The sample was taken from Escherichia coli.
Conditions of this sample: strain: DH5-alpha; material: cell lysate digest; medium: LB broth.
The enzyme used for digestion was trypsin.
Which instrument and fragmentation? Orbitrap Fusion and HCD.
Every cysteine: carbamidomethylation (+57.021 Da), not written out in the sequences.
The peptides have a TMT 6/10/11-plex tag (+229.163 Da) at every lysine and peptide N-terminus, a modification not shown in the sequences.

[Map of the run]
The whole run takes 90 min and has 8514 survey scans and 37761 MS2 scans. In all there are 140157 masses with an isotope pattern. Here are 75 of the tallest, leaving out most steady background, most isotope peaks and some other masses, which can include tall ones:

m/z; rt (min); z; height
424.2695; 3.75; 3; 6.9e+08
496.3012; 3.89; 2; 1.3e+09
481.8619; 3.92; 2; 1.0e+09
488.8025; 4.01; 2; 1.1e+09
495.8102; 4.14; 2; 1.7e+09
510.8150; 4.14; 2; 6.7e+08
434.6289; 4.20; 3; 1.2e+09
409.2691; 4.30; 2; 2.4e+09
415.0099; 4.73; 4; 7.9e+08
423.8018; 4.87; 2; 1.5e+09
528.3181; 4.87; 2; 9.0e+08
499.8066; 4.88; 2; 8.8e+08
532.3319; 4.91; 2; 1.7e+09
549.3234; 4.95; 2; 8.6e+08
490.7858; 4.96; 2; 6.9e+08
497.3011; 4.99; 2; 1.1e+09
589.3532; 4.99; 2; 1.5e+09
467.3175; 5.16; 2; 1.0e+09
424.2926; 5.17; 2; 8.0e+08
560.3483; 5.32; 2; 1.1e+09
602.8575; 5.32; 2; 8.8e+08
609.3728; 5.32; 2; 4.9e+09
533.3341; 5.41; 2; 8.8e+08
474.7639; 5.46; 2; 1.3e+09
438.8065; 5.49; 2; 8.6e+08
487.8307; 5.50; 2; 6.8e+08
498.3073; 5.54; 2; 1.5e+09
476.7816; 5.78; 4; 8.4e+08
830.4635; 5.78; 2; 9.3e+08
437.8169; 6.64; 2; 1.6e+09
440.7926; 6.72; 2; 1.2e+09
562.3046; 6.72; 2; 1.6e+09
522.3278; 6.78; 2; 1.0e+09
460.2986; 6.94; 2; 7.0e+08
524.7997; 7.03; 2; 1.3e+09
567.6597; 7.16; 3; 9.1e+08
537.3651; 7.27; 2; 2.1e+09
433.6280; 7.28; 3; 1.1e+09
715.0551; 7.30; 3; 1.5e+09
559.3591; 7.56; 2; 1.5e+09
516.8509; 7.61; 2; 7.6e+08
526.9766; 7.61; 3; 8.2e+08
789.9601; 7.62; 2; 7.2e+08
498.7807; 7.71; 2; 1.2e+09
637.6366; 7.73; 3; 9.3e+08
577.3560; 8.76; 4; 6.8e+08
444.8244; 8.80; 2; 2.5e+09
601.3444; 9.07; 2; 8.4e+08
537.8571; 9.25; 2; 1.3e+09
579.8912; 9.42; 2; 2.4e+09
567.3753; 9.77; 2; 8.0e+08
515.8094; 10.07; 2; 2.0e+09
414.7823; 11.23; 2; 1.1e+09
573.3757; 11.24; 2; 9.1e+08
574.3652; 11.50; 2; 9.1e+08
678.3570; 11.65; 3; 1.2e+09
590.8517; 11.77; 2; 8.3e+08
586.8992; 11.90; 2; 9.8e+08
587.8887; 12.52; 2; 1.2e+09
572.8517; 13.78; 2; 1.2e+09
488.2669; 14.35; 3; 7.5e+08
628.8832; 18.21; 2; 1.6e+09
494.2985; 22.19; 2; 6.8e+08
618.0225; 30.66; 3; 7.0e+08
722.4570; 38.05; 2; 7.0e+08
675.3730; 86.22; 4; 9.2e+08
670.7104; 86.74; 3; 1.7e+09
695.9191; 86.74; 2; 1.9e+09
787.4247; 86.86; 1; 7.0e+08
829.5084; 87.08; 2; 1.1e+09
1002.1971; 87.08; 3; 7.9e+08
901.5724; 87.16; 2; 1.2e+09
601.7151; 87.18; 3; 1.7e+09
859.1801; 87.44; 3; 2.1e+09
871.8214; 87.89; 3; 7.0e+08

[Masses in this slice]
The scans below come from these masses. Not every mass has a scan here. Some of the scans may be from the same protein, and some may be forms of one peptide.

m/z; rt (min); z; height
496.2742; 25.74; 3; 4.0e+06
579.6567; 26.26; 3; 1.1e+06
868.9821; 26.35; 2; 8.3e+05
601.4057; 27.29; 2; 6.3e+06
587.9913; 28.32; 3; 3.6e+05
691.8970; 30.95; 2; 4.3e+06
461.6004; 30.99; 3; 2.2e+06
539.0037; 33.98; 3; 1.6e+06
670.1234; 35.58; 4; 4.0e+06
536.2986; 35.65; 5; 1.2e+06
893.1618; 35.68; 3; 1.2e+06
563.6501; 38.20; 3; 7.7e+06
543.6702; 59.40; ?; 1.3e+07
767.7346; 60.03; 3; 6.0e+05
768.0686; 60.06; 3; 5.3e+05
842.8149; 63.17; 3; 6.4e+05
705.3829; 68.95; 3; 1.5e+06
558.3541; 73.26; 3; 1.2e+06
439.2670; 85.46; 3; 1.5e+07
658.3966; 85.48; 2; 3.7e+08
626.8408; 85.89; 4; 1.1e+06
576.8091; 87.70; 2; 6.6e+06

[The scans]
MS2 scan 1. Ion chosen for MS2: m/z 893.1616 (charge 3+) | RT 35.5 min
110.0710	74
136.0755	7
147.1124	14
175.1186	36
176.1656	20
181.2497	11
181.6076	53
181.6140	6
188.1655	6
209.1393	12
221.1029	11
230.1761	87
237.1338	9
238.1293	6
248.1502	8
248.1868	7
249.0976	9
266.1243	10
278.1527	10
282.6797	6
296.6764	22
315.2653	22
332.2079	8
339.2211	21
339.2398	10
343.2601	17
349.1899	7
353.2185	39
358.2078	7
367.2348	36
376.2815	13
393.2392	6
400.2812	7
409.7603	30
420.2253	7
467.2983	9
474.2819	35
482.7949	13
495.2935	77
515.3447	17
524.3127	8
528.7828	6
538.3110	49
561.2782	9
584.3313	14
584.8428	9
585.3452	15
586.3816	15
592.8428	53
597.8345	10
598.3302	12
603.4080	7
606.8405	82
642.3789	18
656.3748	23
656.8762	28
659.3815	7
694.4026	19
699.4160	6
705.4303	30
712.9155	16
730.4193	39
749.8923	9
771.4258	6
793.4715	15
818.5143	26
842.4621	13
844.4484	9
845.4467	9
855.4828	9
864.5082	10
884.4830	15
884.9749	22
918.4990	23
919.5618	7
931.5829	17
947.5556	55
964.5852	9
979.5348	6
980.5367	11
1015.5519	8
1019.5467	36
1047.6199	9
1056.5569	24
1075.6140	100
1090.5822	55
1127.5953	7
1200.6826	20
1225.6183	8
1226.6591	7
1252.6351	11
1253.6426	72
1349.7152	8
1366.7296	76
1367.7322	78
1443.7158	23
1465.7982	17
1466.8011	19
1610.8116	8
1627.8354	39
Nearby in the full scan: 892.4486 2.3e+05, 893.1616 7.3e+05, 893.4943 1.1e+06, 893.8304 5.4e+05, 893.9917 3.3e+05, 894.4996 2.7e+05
Suggested sequence: HQPLLEQHVLYATGTTGNLISR - almost certain
Fragment matches: 175.1186 = y1, 659.3815 = y6, 918.4990 = y9, 1019.5467 = y10, 1090.5822 = y11, 1253.6426 = y12, 1366.7296 = y13, 1465.7982 = y14, 367.2348 = b1, 495.2935 = b2, 248.1502 = b2++, 296.6764 = b3++, 705.4303 = b4, 353.2185 = b4++, 818.5143 = b5, 409.7603 = b5++, 947.5556 = b6, 474.2819 = b6++, 1075.6140 = b7, 538.3110 = b7++, 606.8405 = b8++, 656.3748 = b9++, 712.9155 = b10++, 358.2078 = y3-NH3, 585.3452 = y5-NH3, 844.4484 = y8-NH3, 1349.7152 = y13-NH3, 597.8345 = b8-H2O++, 598.3302 = b8-NH3++, 339.2398 = a1, 467.2983 = a2, 919.5618 = a6, 1047.6199 = a7, 209.1393 = internal HV-CO, 237.1338 = internal HV, 238.1293 = internal QH-CO, 266.1243 = internal QH, 110.0710 = imm(H), 136.0755 = imm(Y), 656.8762 = b9++ M+1, 845.4467 = y8-NH3 M+1, 1367.7322 = y13 M+1, 1466.8011 = y14 M+1

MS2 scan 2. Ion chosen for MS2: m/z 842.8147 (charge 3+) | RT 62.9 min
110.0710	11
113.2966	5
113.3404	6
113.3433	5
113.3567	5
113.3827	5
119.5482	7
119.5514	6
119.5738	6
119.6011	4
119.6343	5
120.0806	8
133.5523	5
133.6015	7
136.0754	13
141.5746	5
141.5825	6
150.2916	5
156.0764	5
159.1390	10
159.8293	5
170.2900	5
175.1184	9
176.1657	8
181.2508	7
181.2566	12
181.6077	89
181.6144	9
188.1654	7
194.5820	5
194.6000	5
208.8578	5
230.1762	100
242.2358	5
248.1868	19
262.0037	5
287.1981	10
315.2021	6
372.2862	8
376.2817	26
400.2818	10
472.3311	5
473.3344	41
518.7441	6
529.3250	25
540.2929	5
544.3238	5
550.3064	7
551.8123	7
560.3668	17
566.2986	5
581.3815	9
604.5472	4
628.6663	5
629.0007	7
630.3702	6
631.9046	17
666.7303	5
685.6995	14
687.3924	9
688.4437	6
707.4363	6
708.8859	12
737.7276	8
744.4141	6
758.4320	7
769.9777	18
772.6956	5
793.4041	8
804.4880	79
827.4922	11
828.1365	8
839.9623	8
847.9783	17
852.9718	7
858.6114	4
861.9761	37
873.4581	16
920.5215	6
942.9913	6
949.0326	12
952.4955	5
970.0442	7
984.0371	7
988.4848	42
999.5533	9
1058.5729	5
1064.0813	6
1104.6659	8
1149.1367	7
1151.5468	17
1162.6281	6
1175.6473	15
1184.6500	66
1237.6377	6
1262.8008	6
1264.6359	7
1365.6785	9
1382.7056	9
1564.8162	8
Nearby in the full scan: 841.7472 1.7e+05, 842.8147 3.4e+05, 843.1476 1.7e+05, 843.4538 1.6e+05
Suggested sequence: GLETGADDYITKPFSPK - almost certain
Fragment matches: 376.2817 = y1, 473.3344 = y2, 560.3668 = y3, 707.4363 = y4, 804.4880 = y5, 581.3815 = y6++, 1262.8008 = y7, 631.9046 = y7++, 688.4437 = y8++, 769.9777 = y9++, 827.4922 = y10++, 920.5215 = y12++, 949.0326 = y13++, 999.5533 = y14++, 1064.0813 = y15++, 287.1981 = b1, 400.2818 = b2, 529.3250 = b3, 630.3702 = b4, 687.3924 = b5, 758.4320 = b6, 873.4581 = b7, 988.4848 = b8, 1151.5468 = b9, 1264.6359 = b10, 1365.6785 = b11, 861.9761 = b12++, 984.0371 = b14++, 852.9718 = b12-H2O++, 372.2862 = a2, 120.0806 = imm(F), 136.0754 = imm(Y)

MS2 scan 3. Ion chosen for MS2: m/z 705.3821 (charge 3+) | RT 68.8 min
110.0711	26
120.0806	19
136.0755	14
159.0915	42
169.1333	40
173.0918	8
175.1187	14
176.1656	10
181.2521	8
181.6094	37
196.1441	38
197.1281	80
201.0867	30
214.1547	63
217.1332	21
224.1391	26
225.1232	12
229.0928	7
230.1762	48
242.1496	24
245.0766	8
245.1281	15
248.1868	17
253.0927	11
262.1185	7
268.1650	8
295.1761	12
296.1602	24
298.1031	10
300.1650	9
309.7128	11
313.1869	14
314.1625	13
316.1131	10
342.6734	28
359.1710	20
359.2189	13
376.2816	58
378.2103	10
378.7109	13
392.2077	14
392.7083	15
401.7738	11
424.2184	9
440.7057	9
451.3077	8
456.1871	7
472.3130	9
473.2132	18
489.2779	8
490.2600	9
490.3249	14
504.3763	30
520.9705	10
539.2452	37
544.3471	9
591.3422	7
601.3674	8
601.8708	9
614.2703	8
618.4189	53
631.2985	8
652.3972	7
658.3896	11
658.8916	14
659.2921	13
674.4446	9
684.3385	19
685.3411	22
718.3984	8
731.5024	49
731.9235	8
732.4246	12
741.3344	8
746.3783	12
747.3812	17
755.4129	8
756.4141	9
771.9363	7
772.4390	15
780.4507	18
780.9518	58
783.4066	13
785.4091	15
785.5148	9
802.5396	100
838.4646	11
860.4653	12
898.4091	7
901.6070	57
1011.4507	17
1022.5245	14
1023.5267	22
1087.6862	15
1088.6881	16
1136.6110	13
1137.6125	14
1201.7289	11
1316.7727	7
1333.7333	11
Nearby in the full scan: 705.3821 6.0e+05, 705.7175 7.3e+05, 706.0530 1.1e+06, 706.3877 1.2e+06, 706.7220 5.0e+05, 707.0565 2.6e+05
Suggested sequence: EMHGVPVIYLSQLNER - highly likely
Fragment matches: 175.1187 = y1, 746.3783 = y6, 1022.5245 = y8, 359.2189 = b1, 490.2600 = b2, 314.1625 = b3++, 684.3385 = b4, 342.6734 = b4++, 783.4066 = b5, 392.2077 = b5++, 755.4129 = a5, 110.0711 = imm(H), 136.0755 = imm(Y)

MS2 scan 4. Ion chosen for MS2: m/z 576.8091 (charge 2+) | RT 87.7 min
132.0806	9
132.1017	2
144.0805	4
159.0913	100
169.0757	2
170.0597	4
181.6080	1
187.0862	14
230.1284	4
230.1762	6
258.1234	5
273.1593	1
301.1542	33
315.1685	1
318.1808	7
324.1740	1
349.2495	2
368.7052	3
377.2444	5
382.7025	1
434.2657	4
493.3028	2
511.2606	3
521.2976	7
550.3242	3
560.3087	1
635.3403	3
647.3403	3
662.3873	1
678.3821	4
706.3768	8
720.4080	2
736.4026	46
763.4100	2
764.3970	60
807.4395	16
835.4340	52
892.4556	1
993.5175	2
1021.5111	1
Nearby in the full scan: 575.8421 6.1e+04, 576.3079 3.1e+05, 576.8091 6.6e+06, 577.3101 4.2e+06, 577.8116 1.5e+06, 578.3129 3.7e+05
Suggested sequence: FGSGWAWL - almost certain
Fragment matches: 132.1017 = y1, 318.1808 = y2, 377.2444 = b1, 434.2657 = b2, 521.2976 = b3, 764.3970 = b5, 835.4340 = b6, 1021.5111 = b7, 560.3087 = b4-H2O, 349.2495 = a1, 493.3028 = a3, 736.4026 = a5, 807.4395 = a6, 993.5175 = a7, 230.1284 = internal WA-CO, 258.1234 = internal WA, 159.0913 = imm(W)

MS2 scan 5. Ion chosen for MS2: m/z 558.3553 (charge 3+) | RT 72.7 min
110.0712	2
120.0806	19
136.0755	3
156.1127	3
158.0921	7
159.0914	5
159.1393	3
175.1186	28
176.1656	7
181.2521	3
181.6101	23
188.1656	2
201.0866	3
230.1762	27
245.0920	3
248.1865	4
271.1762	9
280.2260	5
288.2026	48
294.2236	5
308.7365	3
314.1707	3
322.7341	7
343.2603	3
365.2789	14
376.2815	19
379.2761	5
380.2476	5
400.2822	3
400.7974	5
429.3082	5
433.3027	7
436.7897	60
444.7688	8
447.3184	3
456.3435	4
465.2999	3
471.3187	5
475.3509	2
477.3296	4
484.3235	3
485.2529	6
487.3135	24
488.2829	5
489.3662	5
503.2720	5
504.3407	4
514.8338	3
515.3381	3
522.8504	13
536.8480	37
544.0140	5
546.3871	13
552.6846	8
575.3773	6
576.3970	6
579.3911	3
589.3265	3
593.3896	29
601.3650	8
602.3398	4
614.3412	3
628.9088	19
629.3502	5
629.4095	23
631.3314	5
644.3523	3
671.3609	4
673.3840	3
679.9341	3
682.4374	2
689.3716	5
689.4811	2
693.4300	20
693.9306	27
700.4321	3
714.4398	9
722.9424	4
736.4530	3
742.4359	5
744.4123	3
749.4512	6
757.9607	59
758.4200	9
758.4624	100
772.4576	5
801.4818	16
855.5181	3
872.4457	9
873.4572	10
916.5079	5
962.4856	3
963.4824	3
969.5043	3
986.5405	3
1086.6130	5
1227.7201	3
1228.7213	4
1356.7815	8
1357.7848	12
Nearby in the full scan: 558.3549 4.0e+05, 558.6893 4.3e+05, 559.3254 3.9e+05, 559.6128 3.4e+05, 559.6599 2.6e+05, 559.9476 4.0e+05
Suggested sequence: KGIDTVLAELR - almost certain
Fragment matches: 175.1186 = y1, 288.2026 = y2, 488.2829 = y4, 601.3650 = y5, 700.4321 = y6, 801.4818 = y7, 916.5079 = y8, 1086.6130 = y10, 322.7341 = b2++, 379.2761 = b3++, 436.7897 = b4++, 487.3135 = b5++, 536.8480 = b6++, 593.3896 = b7++, 628.9088 = b8++, 693.4300 = b9++, 158.0921 = y1-NH3, 271.1762 = y2-NH3, 682.4374 = y6-H2O, 855.5181 = b4-NH3, 552.6846 = p-NH3+++, 314.1707 = internal LAE, 629.4095 = b8++ M+1, 693.9306 = b9++ M+1

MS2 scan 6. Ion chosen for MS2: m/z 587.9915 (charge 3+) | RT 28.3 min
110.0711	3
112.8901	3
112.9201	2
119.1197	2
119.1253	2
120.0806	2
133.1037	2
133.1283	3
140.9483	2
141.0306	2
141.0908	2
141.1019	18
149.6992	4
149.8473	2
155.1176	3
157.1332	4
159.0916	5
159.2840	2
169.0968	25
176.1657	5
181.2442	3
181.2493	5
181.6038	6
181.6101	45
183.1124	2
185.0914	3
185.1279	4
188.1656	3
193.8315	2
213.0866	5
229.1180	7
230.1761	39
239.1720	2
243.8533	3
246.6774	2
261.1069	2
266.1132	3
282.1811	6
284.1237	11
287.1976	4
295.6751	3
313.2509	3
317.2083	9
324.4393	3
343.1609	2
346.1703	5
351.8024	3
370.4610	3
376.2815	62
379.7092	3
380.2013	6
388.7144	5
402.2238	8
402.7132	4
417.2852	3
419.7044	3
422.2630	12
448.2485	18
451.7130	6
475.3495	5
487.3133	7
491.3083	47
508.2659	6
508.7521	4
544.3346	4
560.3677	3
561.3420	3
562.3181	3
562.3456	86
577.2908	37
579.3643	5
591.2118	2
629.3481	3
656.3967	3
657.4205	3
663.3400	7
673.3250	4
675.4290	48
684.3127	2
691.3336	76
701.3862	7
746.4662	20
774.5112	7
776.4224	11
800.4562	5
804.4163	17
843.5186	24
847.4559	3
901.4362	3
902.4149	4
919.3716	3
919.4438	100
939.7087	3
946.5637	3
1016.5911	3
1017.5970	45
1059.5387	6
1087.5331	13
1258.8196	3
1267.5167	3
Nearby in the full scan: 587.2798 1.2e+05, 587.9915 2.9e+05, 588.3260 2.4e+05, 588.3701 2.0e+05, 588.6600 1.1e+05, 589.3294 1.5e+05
Suggested sequence: SMENIDPALADK - almost certain
Fragment matches: 376.2815 = y1, 491.3083 = y2, 562.3456 = y3, 675.4290 = y4, 746.4662 = y5, 843.5186 = y6, 422.2630 = y6++, 317.2083 = b1, 448.2485 = b2, 577.2908 = b3, 691.3336 = b4, 804.4163 = b5, 919.4438 = b6, 1087.5331 = b8, 544.3346 = y3-H2O, 657.4205 = y4-H2O, 673.3250 = b4-H2O, 901.4362 = b6-H2O, 902.4149 = b6-NH3, 663.3400 = a4, 776.4224 = a5, 1059.5387 = a8, 141.1019 = internal PA-CO, 157.1332 = internal AL-CO, 169.0968 = internal PA, 185.0914 = internal DP-CO, 185.1279 = internal AL, 213.0866 = internal DP, 229.1180 = internal ID, 282.1811 = internal PAL, 284.1237 = internal DPA, 343.1609 = internal NID

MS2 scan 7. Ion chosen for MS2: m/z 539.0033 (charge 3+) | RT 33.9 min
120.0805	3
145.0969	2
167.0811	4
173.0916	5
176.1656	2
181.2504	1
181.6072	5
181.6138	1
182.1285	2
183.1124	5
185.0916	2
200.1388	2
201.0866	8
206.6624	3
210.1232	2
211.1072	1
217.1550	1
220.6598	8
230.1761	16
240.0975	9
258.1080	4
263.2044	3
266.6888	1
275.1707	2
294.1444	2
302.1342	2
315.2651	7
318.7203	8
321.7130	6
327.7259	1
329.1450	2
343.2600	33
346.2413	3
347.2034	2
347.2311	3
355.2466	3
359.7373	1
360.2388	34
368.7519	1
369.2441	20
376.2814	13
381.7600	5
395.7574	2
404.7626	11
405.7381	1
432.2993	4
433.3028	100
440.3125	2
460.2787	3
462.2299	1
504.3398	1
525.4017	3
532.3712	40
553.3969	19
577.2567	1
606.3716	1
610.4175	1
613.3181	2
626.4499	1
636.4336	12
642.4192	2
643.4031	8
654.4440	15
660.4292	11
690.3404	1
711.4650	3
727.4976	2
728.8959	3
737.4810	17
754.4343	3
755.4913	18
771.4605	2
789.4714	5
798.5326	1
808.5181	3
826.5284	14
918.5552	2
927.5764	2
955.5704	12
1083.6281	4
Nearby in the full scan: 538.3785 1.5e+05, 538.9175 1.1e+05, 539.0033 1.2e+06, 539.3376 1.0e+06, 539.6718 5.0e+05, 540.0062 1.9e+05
Suggested sequence: unidentified

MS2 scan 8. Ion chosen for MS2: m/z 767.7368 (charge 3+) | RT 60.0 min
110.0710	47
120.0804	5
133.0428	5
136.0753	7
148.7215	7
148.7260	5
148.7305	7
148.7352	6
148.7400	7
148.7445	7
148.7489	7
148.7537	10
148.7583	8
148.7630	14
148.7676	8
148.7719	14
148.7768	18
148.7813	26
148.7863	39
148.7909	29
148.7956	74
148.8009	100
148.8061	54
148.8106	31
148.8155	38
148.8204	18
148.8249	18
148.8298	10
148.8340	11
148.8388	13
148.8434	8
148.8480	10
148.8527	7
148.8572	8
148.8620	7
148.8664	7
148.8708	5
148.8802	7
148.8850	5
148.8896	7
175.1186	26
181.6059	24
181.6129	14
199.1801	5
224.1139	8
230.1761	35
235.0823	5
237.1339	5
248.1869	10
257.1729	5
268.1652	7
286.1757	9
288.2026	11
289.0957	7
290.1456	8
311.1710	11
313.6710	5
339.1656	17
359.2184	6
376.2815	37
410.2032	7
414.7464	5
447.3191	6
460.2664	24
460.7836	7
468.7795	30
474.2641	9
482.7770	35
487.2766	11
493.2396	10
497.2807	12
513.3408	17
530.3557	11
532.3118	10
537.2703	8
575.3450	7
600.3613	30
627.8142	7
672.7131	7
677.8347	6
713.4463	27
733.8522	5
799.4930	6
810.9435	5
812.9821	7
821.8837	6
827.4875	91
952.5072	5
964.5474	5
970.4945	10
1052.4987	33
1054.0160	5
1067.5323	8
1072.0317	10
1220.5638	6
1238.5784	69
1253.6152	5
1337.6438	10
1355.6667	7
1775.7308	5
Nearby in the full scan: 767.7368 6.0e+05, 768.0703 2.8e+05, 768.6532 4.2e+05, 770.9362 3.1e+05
Suggested sequence: EQLLNHVWGTNVYVEDR - almost certain
Fragment matches: 175.1186 = y1, 290.1456 = y2, 1052.4987 = y9, 1238.5784 = y10, 1337.6438 = y11, 359.2184 = b1, 487.2766 = b2, 600.3613 = b3, 713.4463 = b4, 827.4875 = b5, 964.5474 = b6, 482.7770 = b6++, 532.3118 = b7++, 810.9435 = b12++, 1220.5638 = y10-H2O, 474.2641 = b6-NH3++, 799.4930 = a5, 110.0710 = imm(H), 136.0753 = imm(Y)

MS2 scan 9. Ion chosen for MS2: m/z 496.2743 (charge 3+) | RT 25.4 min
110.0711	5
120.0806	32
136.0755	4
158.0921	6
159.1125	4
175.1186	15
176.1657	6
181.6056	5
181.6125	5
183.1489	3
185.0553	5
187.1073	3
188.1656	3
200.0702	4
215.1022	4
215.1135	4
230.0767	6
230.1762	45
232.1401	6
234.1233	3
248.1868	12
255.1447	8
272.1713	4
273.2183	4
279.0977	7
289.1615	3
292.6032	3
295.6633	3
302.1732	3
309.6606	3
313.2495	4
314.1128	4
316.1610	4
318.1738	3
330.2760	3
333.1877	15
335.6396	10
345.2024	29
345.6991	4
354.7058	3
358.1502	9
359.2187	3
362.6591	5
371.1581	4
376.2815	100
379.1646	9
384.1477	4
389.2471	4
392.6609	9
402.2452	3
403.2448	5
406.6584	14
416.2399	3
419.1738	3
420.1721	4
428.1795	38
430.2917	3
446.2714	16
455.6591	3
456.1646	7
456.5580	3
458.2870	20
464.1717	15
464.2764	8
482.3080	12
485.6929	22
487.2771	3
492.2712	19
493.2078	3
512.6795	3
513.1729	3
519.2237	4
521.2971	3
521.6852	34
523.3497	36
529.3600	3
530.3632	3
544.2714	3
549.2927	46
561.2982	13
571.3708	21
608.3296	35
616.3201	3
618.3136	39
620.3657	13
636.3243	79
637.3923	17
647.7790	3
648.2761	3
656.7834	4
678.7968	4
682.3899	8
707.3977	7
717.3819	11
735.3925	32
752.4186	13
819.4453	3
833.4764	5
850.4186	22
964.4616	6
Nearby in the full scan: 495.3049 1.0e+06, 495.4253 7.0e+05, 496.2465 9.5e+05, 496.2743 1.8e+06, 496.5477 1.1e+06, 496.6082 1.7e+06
Suggested sequence: DFGSVDNFK - almost certain
Fragment matches: 376.2815 = y1, 523.3497 = y2, 637.3923 = y3, 752.4186 = y4, 345.2024 = b1, 492.2712 = b2, 549.2927 = b3, 636.3243 = b4, 735.3925 = b5, 850.4186 = b6, 964.4616 = b7, 620.3657 = y3-NH3, 833.4764 = y5-H2O, 618.3136 = b4-H2O, 717.3819 = b5-H2O, 464.2764 = a2, 521.2971 = a3, 608.3296 = a4, 707.3977 = a5, 159.1125 = internal SV-CO, 187.1073 = internal SV, 215.1022 = internal VD, 230.0767 = internal DN, 120.0806 = imm(F)

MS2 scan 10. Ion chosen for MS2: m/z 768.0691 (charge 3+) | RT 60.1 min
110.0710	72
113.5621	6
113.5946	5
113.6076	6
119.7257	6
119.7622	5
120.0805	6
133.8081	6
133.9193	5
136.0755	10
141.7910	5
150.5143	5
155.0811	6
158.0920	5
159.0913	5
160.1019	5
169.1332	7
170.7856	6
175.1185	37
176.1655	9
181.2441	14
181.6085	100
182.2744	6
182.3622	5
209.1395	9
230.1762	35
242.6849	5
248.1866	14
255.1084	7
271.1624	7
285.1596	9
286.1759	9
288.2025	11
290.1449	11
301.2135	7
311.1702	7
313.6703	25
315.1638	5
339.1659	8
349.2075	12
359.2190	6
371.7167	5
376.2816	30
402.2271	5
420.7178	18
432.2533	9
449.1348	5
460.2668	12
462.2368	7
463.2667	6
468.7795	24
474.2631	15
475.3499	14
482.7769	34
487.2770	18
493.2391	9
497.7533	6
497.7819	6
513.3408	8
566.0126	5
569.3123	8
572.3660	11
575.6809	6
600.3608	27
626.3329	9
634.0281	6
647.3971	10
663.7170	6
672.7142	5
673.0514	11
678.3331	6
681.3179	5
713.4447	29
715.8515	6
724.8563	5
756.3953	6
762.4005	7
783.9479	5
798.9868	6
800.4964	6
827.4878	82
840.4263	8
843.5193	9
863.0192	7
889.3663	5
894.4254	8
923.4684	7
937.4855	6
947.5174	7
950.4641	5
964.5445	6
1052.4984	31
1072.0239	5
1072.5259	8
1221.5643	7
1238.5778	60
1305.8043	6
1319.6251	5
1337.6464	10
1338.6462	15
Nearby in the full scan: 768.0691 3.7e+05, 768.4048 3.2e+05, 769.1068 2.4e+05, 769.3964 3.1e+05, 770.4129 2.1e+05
Suggested sequence: EQLLNHVWGTNVYVEDR with an M+1 precursor - almost certain
Fragment matches: 175.1185 = y1, 290.1449 = y2, 681.3179 = y5, 894.4254 = y7, 1052.4984 = y9, 1238.5778 = y10, 1337.6464 = y11, 359.2190 = b1, 487.2770 = b2, 600.3608 = b3, 713.4447 = b4, 827.4878 = b5, 964.5445 = b6, 482.7769 = b6++, 158.0920 = y1-NH3, 1221.5643 = y10-NH3, 1319.6251 = y11-H2O, 947.5174 = b6-NH3, 474.2631 = b6-NH3++, 572.3660 = a3, 315.1638 = internal TNV, 110.0710 = imm(H), 136.0755 = imm(Y), 159.0913 = imm(W), 1338.6462 = y11 M+1

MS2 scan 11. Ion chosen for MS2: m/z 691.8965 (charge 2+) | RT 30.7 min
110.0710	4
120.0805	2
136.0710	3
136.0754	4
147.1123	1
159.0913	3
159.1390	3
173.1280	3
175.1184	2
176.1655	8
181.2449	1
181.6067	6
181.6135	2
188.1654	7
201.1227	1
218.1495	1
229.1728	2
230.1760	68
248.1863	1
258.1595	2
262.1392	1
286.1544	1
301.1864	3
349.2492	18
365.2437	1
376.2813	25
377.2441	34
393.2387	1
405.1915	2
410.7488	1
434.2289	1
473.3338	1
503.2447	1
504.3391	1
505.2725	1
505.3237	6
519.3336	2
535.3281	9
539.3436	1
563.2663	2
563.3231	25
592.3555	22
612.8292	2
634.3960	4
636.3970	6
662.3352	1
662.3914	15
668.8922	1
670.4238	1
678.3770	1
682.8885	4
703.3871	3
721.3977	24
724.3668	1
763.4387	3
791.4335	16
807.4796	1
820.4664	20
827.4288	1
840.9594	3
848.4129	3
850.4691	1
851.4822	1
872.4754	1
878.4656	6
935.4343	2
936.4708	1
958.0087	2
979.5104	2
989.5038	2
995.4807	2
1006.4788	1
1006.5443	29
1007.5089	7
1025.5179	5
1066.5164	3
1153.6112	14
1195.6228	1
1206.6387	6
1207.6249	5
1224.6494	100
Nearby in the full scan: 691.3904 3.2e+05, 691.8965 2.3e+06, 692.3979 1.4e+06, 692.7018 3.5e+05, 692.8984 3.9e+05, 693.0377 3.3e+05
Suggested sequence: FWVESEK - almost certain
Fragment matches: 376.2813 = y1, 505.3237 = y2, 592.3555 = y3, 721.3977 = y4, 820.4664 = y5, 1006.5443 = y6, 377.2441 = b1, 563.3231 = b2, 662.3914 = b3, 791.4335 = b4, 878.4656 = b5, 1007.5089 = b6, 703.3871 = y4-H2O, 989.5038 = b6-H2O, 349.2492 = a1, 535.3281 = a2, 634.3960 = a3, 763.4387 = a4, 850.4691 = a5, 979.5104 = a6, 682.8885 = p-H2O++, 258.1595 = internal WV-CO, 286.1544 = internal WV, 120.0805 = imm(F), 159.0913 = imm(W)

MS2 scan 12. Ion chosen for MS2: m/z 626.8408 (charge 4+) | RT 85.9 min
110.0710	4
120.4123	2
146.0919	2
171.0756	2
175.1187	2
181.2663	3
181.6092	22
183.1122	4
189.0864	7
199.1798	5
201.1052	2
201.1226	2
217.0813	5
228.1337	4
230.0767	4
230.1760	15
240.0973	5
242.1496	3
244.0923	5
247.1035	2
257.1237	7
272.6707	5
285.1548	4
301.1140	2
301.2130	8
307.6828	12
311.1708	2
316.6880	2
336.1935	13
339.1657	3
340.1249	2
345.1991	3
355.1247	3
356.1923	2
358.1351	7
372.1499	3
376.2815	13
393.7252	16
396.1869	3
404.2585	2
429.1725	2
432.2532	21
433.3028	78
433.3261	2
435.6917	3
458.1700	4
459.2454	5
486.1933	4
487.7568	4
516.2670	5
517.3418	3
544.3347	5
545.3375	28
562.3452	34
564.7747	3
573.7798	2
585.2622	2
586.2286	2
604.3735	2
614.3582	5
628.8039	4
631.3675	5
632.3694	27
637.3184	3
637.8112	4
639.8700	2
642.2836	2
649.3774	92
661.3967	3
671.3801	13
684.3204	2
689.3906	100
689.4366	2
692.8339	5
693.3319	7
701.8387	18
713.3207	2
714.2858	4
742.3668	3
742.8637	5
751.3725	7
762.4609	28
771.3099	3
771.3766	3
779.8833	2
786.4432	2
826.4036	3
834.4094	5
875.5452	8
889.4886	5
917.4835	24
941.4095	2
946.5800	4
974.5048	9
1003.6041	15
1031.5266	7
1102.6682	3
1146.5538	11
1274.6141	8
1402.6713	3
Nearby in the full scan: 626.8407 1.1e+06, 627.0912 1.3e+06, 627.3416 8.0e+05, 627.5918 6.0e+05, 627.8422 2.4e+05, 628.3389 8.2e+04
Suggested sequence: AMLSGPMGGDQQVGALISEGK - almost certain
Fragment matches: 376.2815 = y1, 433.3028 = y2, 562.3452 = y3, 649.3774 = y4, 762.4609 = y5, 875.5452 = y6, 946.5800 = y7, 1003.6041 = y8, 1102.6682 = y9, 301.2130 = b1, 432.2532 = b2, 545.3375 = b3, 632.3694 = b4, 689.3906 = b5, 786.4432 = b6, 917.4835 = b7, 974.5048 = b8, 1031.5266 = b9, 1146.5538 = b10, 1274.6141 = b11, 1402.6713 = b12, 544.3347 = y3-H2O, 272.6707 = y3-H2O++, 631.3675 = y4-H2O, 614.3582 = b4-H2O, 671.3801 = b5-H2O, 404.2585 = a2, 517.3418 = a3, 604.3735 = a4, 661.3967 = a5, 889.4886 = a7, 183.1122 = internal LS-H2O, 189.0864 = internal SE-CO, 201.1226 = internal LS, 217.0813 = internal SE, 228.1337 = internal QV, 230.0767 = internal GGD, 242.1496 = internal GAL, 244.0923 = internal DQ, 257.1237 = internal QQ, 301.1140 = internal GDQ, 356.1923 = internal QQV, 358.1351 = internal GGDQ, 429.1725 = internal GDQQ, 458.1700 = internal PMGGD, 586.2286 = internal PMGGDQ

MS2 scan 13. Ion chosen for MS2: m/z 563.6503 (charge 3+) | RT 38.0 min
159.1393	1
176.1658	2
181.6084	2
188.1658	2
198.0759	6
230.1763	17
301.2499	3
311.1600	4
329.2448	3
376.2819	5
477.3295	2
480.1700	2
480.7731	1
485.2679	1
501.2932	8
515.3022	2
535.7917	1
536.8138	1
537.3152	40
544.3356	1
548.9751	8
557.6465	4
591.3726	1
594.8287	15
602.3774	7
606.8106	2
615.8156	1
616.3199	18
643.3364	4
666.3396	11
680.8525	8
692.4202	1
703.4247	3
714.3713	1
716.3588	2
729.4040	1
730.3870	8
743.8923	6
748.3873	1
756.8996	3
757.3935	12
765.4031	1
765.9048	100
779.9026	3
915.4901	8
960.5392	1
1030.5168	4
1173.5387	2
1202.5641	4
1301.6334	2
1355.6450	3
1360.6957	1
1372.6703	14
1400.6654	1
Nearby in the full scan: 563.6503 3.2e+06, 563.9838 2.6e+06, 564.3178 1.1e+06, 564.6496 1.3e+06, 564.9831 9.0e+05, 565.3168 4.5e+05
Suggested sequence: not identified

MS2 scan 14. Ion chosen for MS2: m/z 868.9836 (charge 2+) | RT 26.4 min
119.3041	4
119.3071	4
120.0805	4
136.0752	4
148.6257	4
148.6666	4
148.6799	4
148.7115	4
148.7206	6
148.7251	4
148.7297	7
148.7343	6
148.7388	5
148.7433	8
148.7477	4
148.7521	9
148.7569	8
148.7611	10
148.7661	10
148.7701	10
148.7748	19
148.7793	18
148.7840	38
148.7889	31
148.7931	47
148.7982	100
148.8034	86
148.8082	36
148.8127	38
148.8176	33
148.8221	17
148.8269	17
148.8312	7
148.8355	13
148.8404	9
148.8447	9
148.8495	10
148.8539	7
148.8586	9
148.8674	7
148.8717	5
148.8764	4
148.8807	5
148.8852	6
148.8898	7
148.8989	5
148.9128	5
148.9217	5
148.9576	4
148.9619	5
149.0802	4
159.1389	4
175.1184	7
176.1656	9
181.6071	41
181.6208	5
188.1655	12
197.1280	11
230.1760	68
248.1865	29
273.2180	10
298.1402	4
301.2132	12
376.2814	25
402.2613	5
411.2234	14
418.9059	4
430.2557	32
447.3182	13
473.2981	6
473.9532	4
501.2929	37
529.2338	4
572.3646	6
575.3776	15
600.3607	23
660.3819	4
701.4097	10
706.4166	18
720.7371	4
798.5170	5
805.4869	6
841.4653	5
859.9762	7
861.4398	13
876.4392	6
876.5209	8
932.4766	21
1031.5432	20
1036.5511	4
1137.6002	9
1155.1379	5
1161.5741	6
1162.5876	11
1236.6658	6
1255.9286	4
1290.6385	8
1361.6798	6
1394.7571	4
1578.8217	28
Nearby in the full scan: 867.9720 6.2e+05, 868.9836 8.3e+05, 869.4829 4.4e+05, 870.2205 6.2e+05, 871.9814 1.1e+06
Suggested sequence: AEAVTCAVMQAK - almost certain
Fragment matches: 376.2814 = y1, 447.3182 = y2, 575.3776 = y3, 706.4166 = y4, 805.4869 = y5, 876.5209 = y6, 1036.5511 = y7, 1137.6002 = y8, 1236.6658 = y9, 301.2132 = b1, 430.2557 = b2, 501.2929 = b3, 600.3607 = b4, 701.4097 = b5, 861.4398 = b6, 932.4766 = b7, 1031.5432 = b8, 1162.5876 = b9, 1290.6385 = b10, 1361.6798 = b11, 273.2180 = a1, 402.2613 = a2, 473.2981 = a3, 572.3646 = a4, 859.9762 = p-H2O++

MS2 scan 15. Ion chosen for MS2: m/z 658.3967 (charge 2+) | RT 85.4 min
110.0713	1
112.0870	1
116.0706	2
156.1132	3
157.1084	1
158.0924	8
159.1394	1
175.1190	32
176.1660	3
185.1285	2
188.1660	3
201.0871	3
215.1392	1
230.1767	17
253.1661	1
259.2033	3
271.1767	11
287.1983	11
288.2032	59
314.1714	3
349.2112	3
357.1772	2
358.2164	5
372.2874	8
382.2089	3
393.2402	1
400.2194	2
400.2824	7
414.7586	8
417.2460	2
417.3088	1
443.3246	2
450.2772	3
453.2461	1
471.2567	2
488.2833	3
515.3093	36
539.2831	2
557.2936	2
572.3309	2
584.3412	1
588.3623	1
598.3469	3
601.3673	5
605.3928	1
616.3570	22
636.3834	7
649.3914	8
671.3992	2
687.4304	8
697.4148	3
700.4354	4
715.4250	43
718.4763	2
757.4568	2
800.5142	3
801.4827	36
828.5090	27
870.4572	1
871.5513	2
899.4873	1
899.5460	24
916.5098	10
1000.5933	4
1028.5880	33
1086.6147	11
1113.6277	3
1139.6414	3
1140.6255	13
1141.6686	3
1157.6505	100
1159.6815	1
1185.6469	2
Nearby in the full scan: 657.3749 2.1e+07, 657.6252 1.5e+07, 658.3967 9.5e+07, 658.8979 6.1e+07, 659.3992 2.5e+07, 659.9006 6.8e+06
Relative to scan 5, this peptide measures about 357.27 Da lighter. Recurring here: that scan's y1, y2, y4, y5, y6, y7 and y8.
Suggested sequence: GIDTVLAELR - almost certain
Fragment matches: 175.1190 = y1, 288.2032 = y2, 417.2460 = y3, 488.2833 = y4, 601.3673 = y5, 700.4354 = y6, 801.4827 = y7, 916.5098 = y8, 515.3093 = b3, 616.3570 = b4, 715.4250 = b5, 828.5090 = b6, 899.5460 = b7, 1028.5880 = b8, 1141.6686 = b9, 157.1084 = y1-H2O, 158.0924 = y1-NH3, 271.1767 = y2-NH3, 400.2194 = y3-NH3, 471.2567 = y4-NH3, 584.3412 = y5-NH3, 899.4873 = y8-NH3, 598.3469 = b4-H2O, 697.4148 = b5-H2O, 800.5142 = a6, 871.5513 = a7, 1000.5933 = a8, 649.3914 = p-H2O++, 185.1285 = internal LA, 201.0871 = internal AE, 314.1714 = internal LAE, 112.0870 = imm(R-NH3)

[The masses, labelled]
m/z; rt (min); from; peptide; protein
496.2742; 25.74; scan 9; DFGSVDNFK; sodA
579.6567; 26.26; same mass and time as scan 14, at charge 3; AEAVTCAVMQAK; murE
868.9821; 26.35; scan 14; AEAVTCAVMQAK; murE
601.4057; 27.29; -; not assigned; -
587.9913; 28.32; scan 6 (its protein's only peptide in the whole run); SMENIDPALADK; mdtK (rests on one peptide)
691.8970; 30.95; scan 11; FWVESEK; rpmB
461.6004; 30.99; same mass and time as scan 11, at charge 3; FWVESEK; rpmB
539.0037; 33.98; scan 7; not assigned; -
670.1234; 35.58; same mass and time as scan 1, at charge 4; HQPLLEQHVLYATGTTGNLISR; mgsA
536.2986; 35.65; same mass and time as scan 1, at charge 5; HQPLLEQHVLYATGTTGNLISR; mgsA
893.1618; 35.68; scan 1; HQPLLEQHVLYATGTTGNLISR; mgsA
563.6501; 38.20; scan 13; not assigned; -
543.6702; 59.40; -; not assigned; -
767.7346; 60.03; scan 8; EQLLNHVWGTNVYVEDR; phoB
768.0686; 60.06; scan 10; EQLLNHVWGTNVYVEDR with an M+1 precursor; phoB
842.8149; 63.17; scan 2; GLETGADDYITKPFSPK; phoB
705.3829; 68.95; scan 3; EMHGVPVIYLSQLNER; murE
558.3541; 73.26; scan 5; KGIDTVLAELR; rpmB
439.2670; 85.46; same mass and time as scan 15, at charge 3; GIDTVLAELR; rpmB
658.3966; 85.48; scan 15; GIDTVLAELR; rpmB
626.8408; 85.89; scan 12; AMLSGPMGGDQQVGALISEGK; mgsA
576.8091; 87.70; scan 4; FGSGWAWL; sodA

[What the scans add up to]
- Scans 1 and 12: 2 peptides of Methylglyoxal synthase (mgsA, P0A732). These scans cover residues 33-54 and 62-82 of its 152 residues.
- Scans 2, 8 and 10: 2 peptides of Phosphate regulon transcriptional regulatory protein PhoB (phoB, P0AFJ6). These scans cover residues 94-110 and 177-193 of its 229 residues.
- Scans 3 and 14: 2 peptides of UDP-N-acetylmuramoyl-L-alanyl-D-glutamate--2,6-diaminopimelate ligase (murE, Q8X9Z2). These scans cover residues 78-93 and 445-456 of its 495 residues.
- Scans 4 and 9: 2 peptides of Superoxide dismutase [Mn] (sodA, P66828). These scans cover residues 106-114 and 125-132 of its 206 residues.
- Scans 5, 11 and 15: 3 peptides of Large ribosomal subunit protein bL28 (rpmB, P0A7M4). These scans cover residues 38-44 and 62-72 of its 78 residues.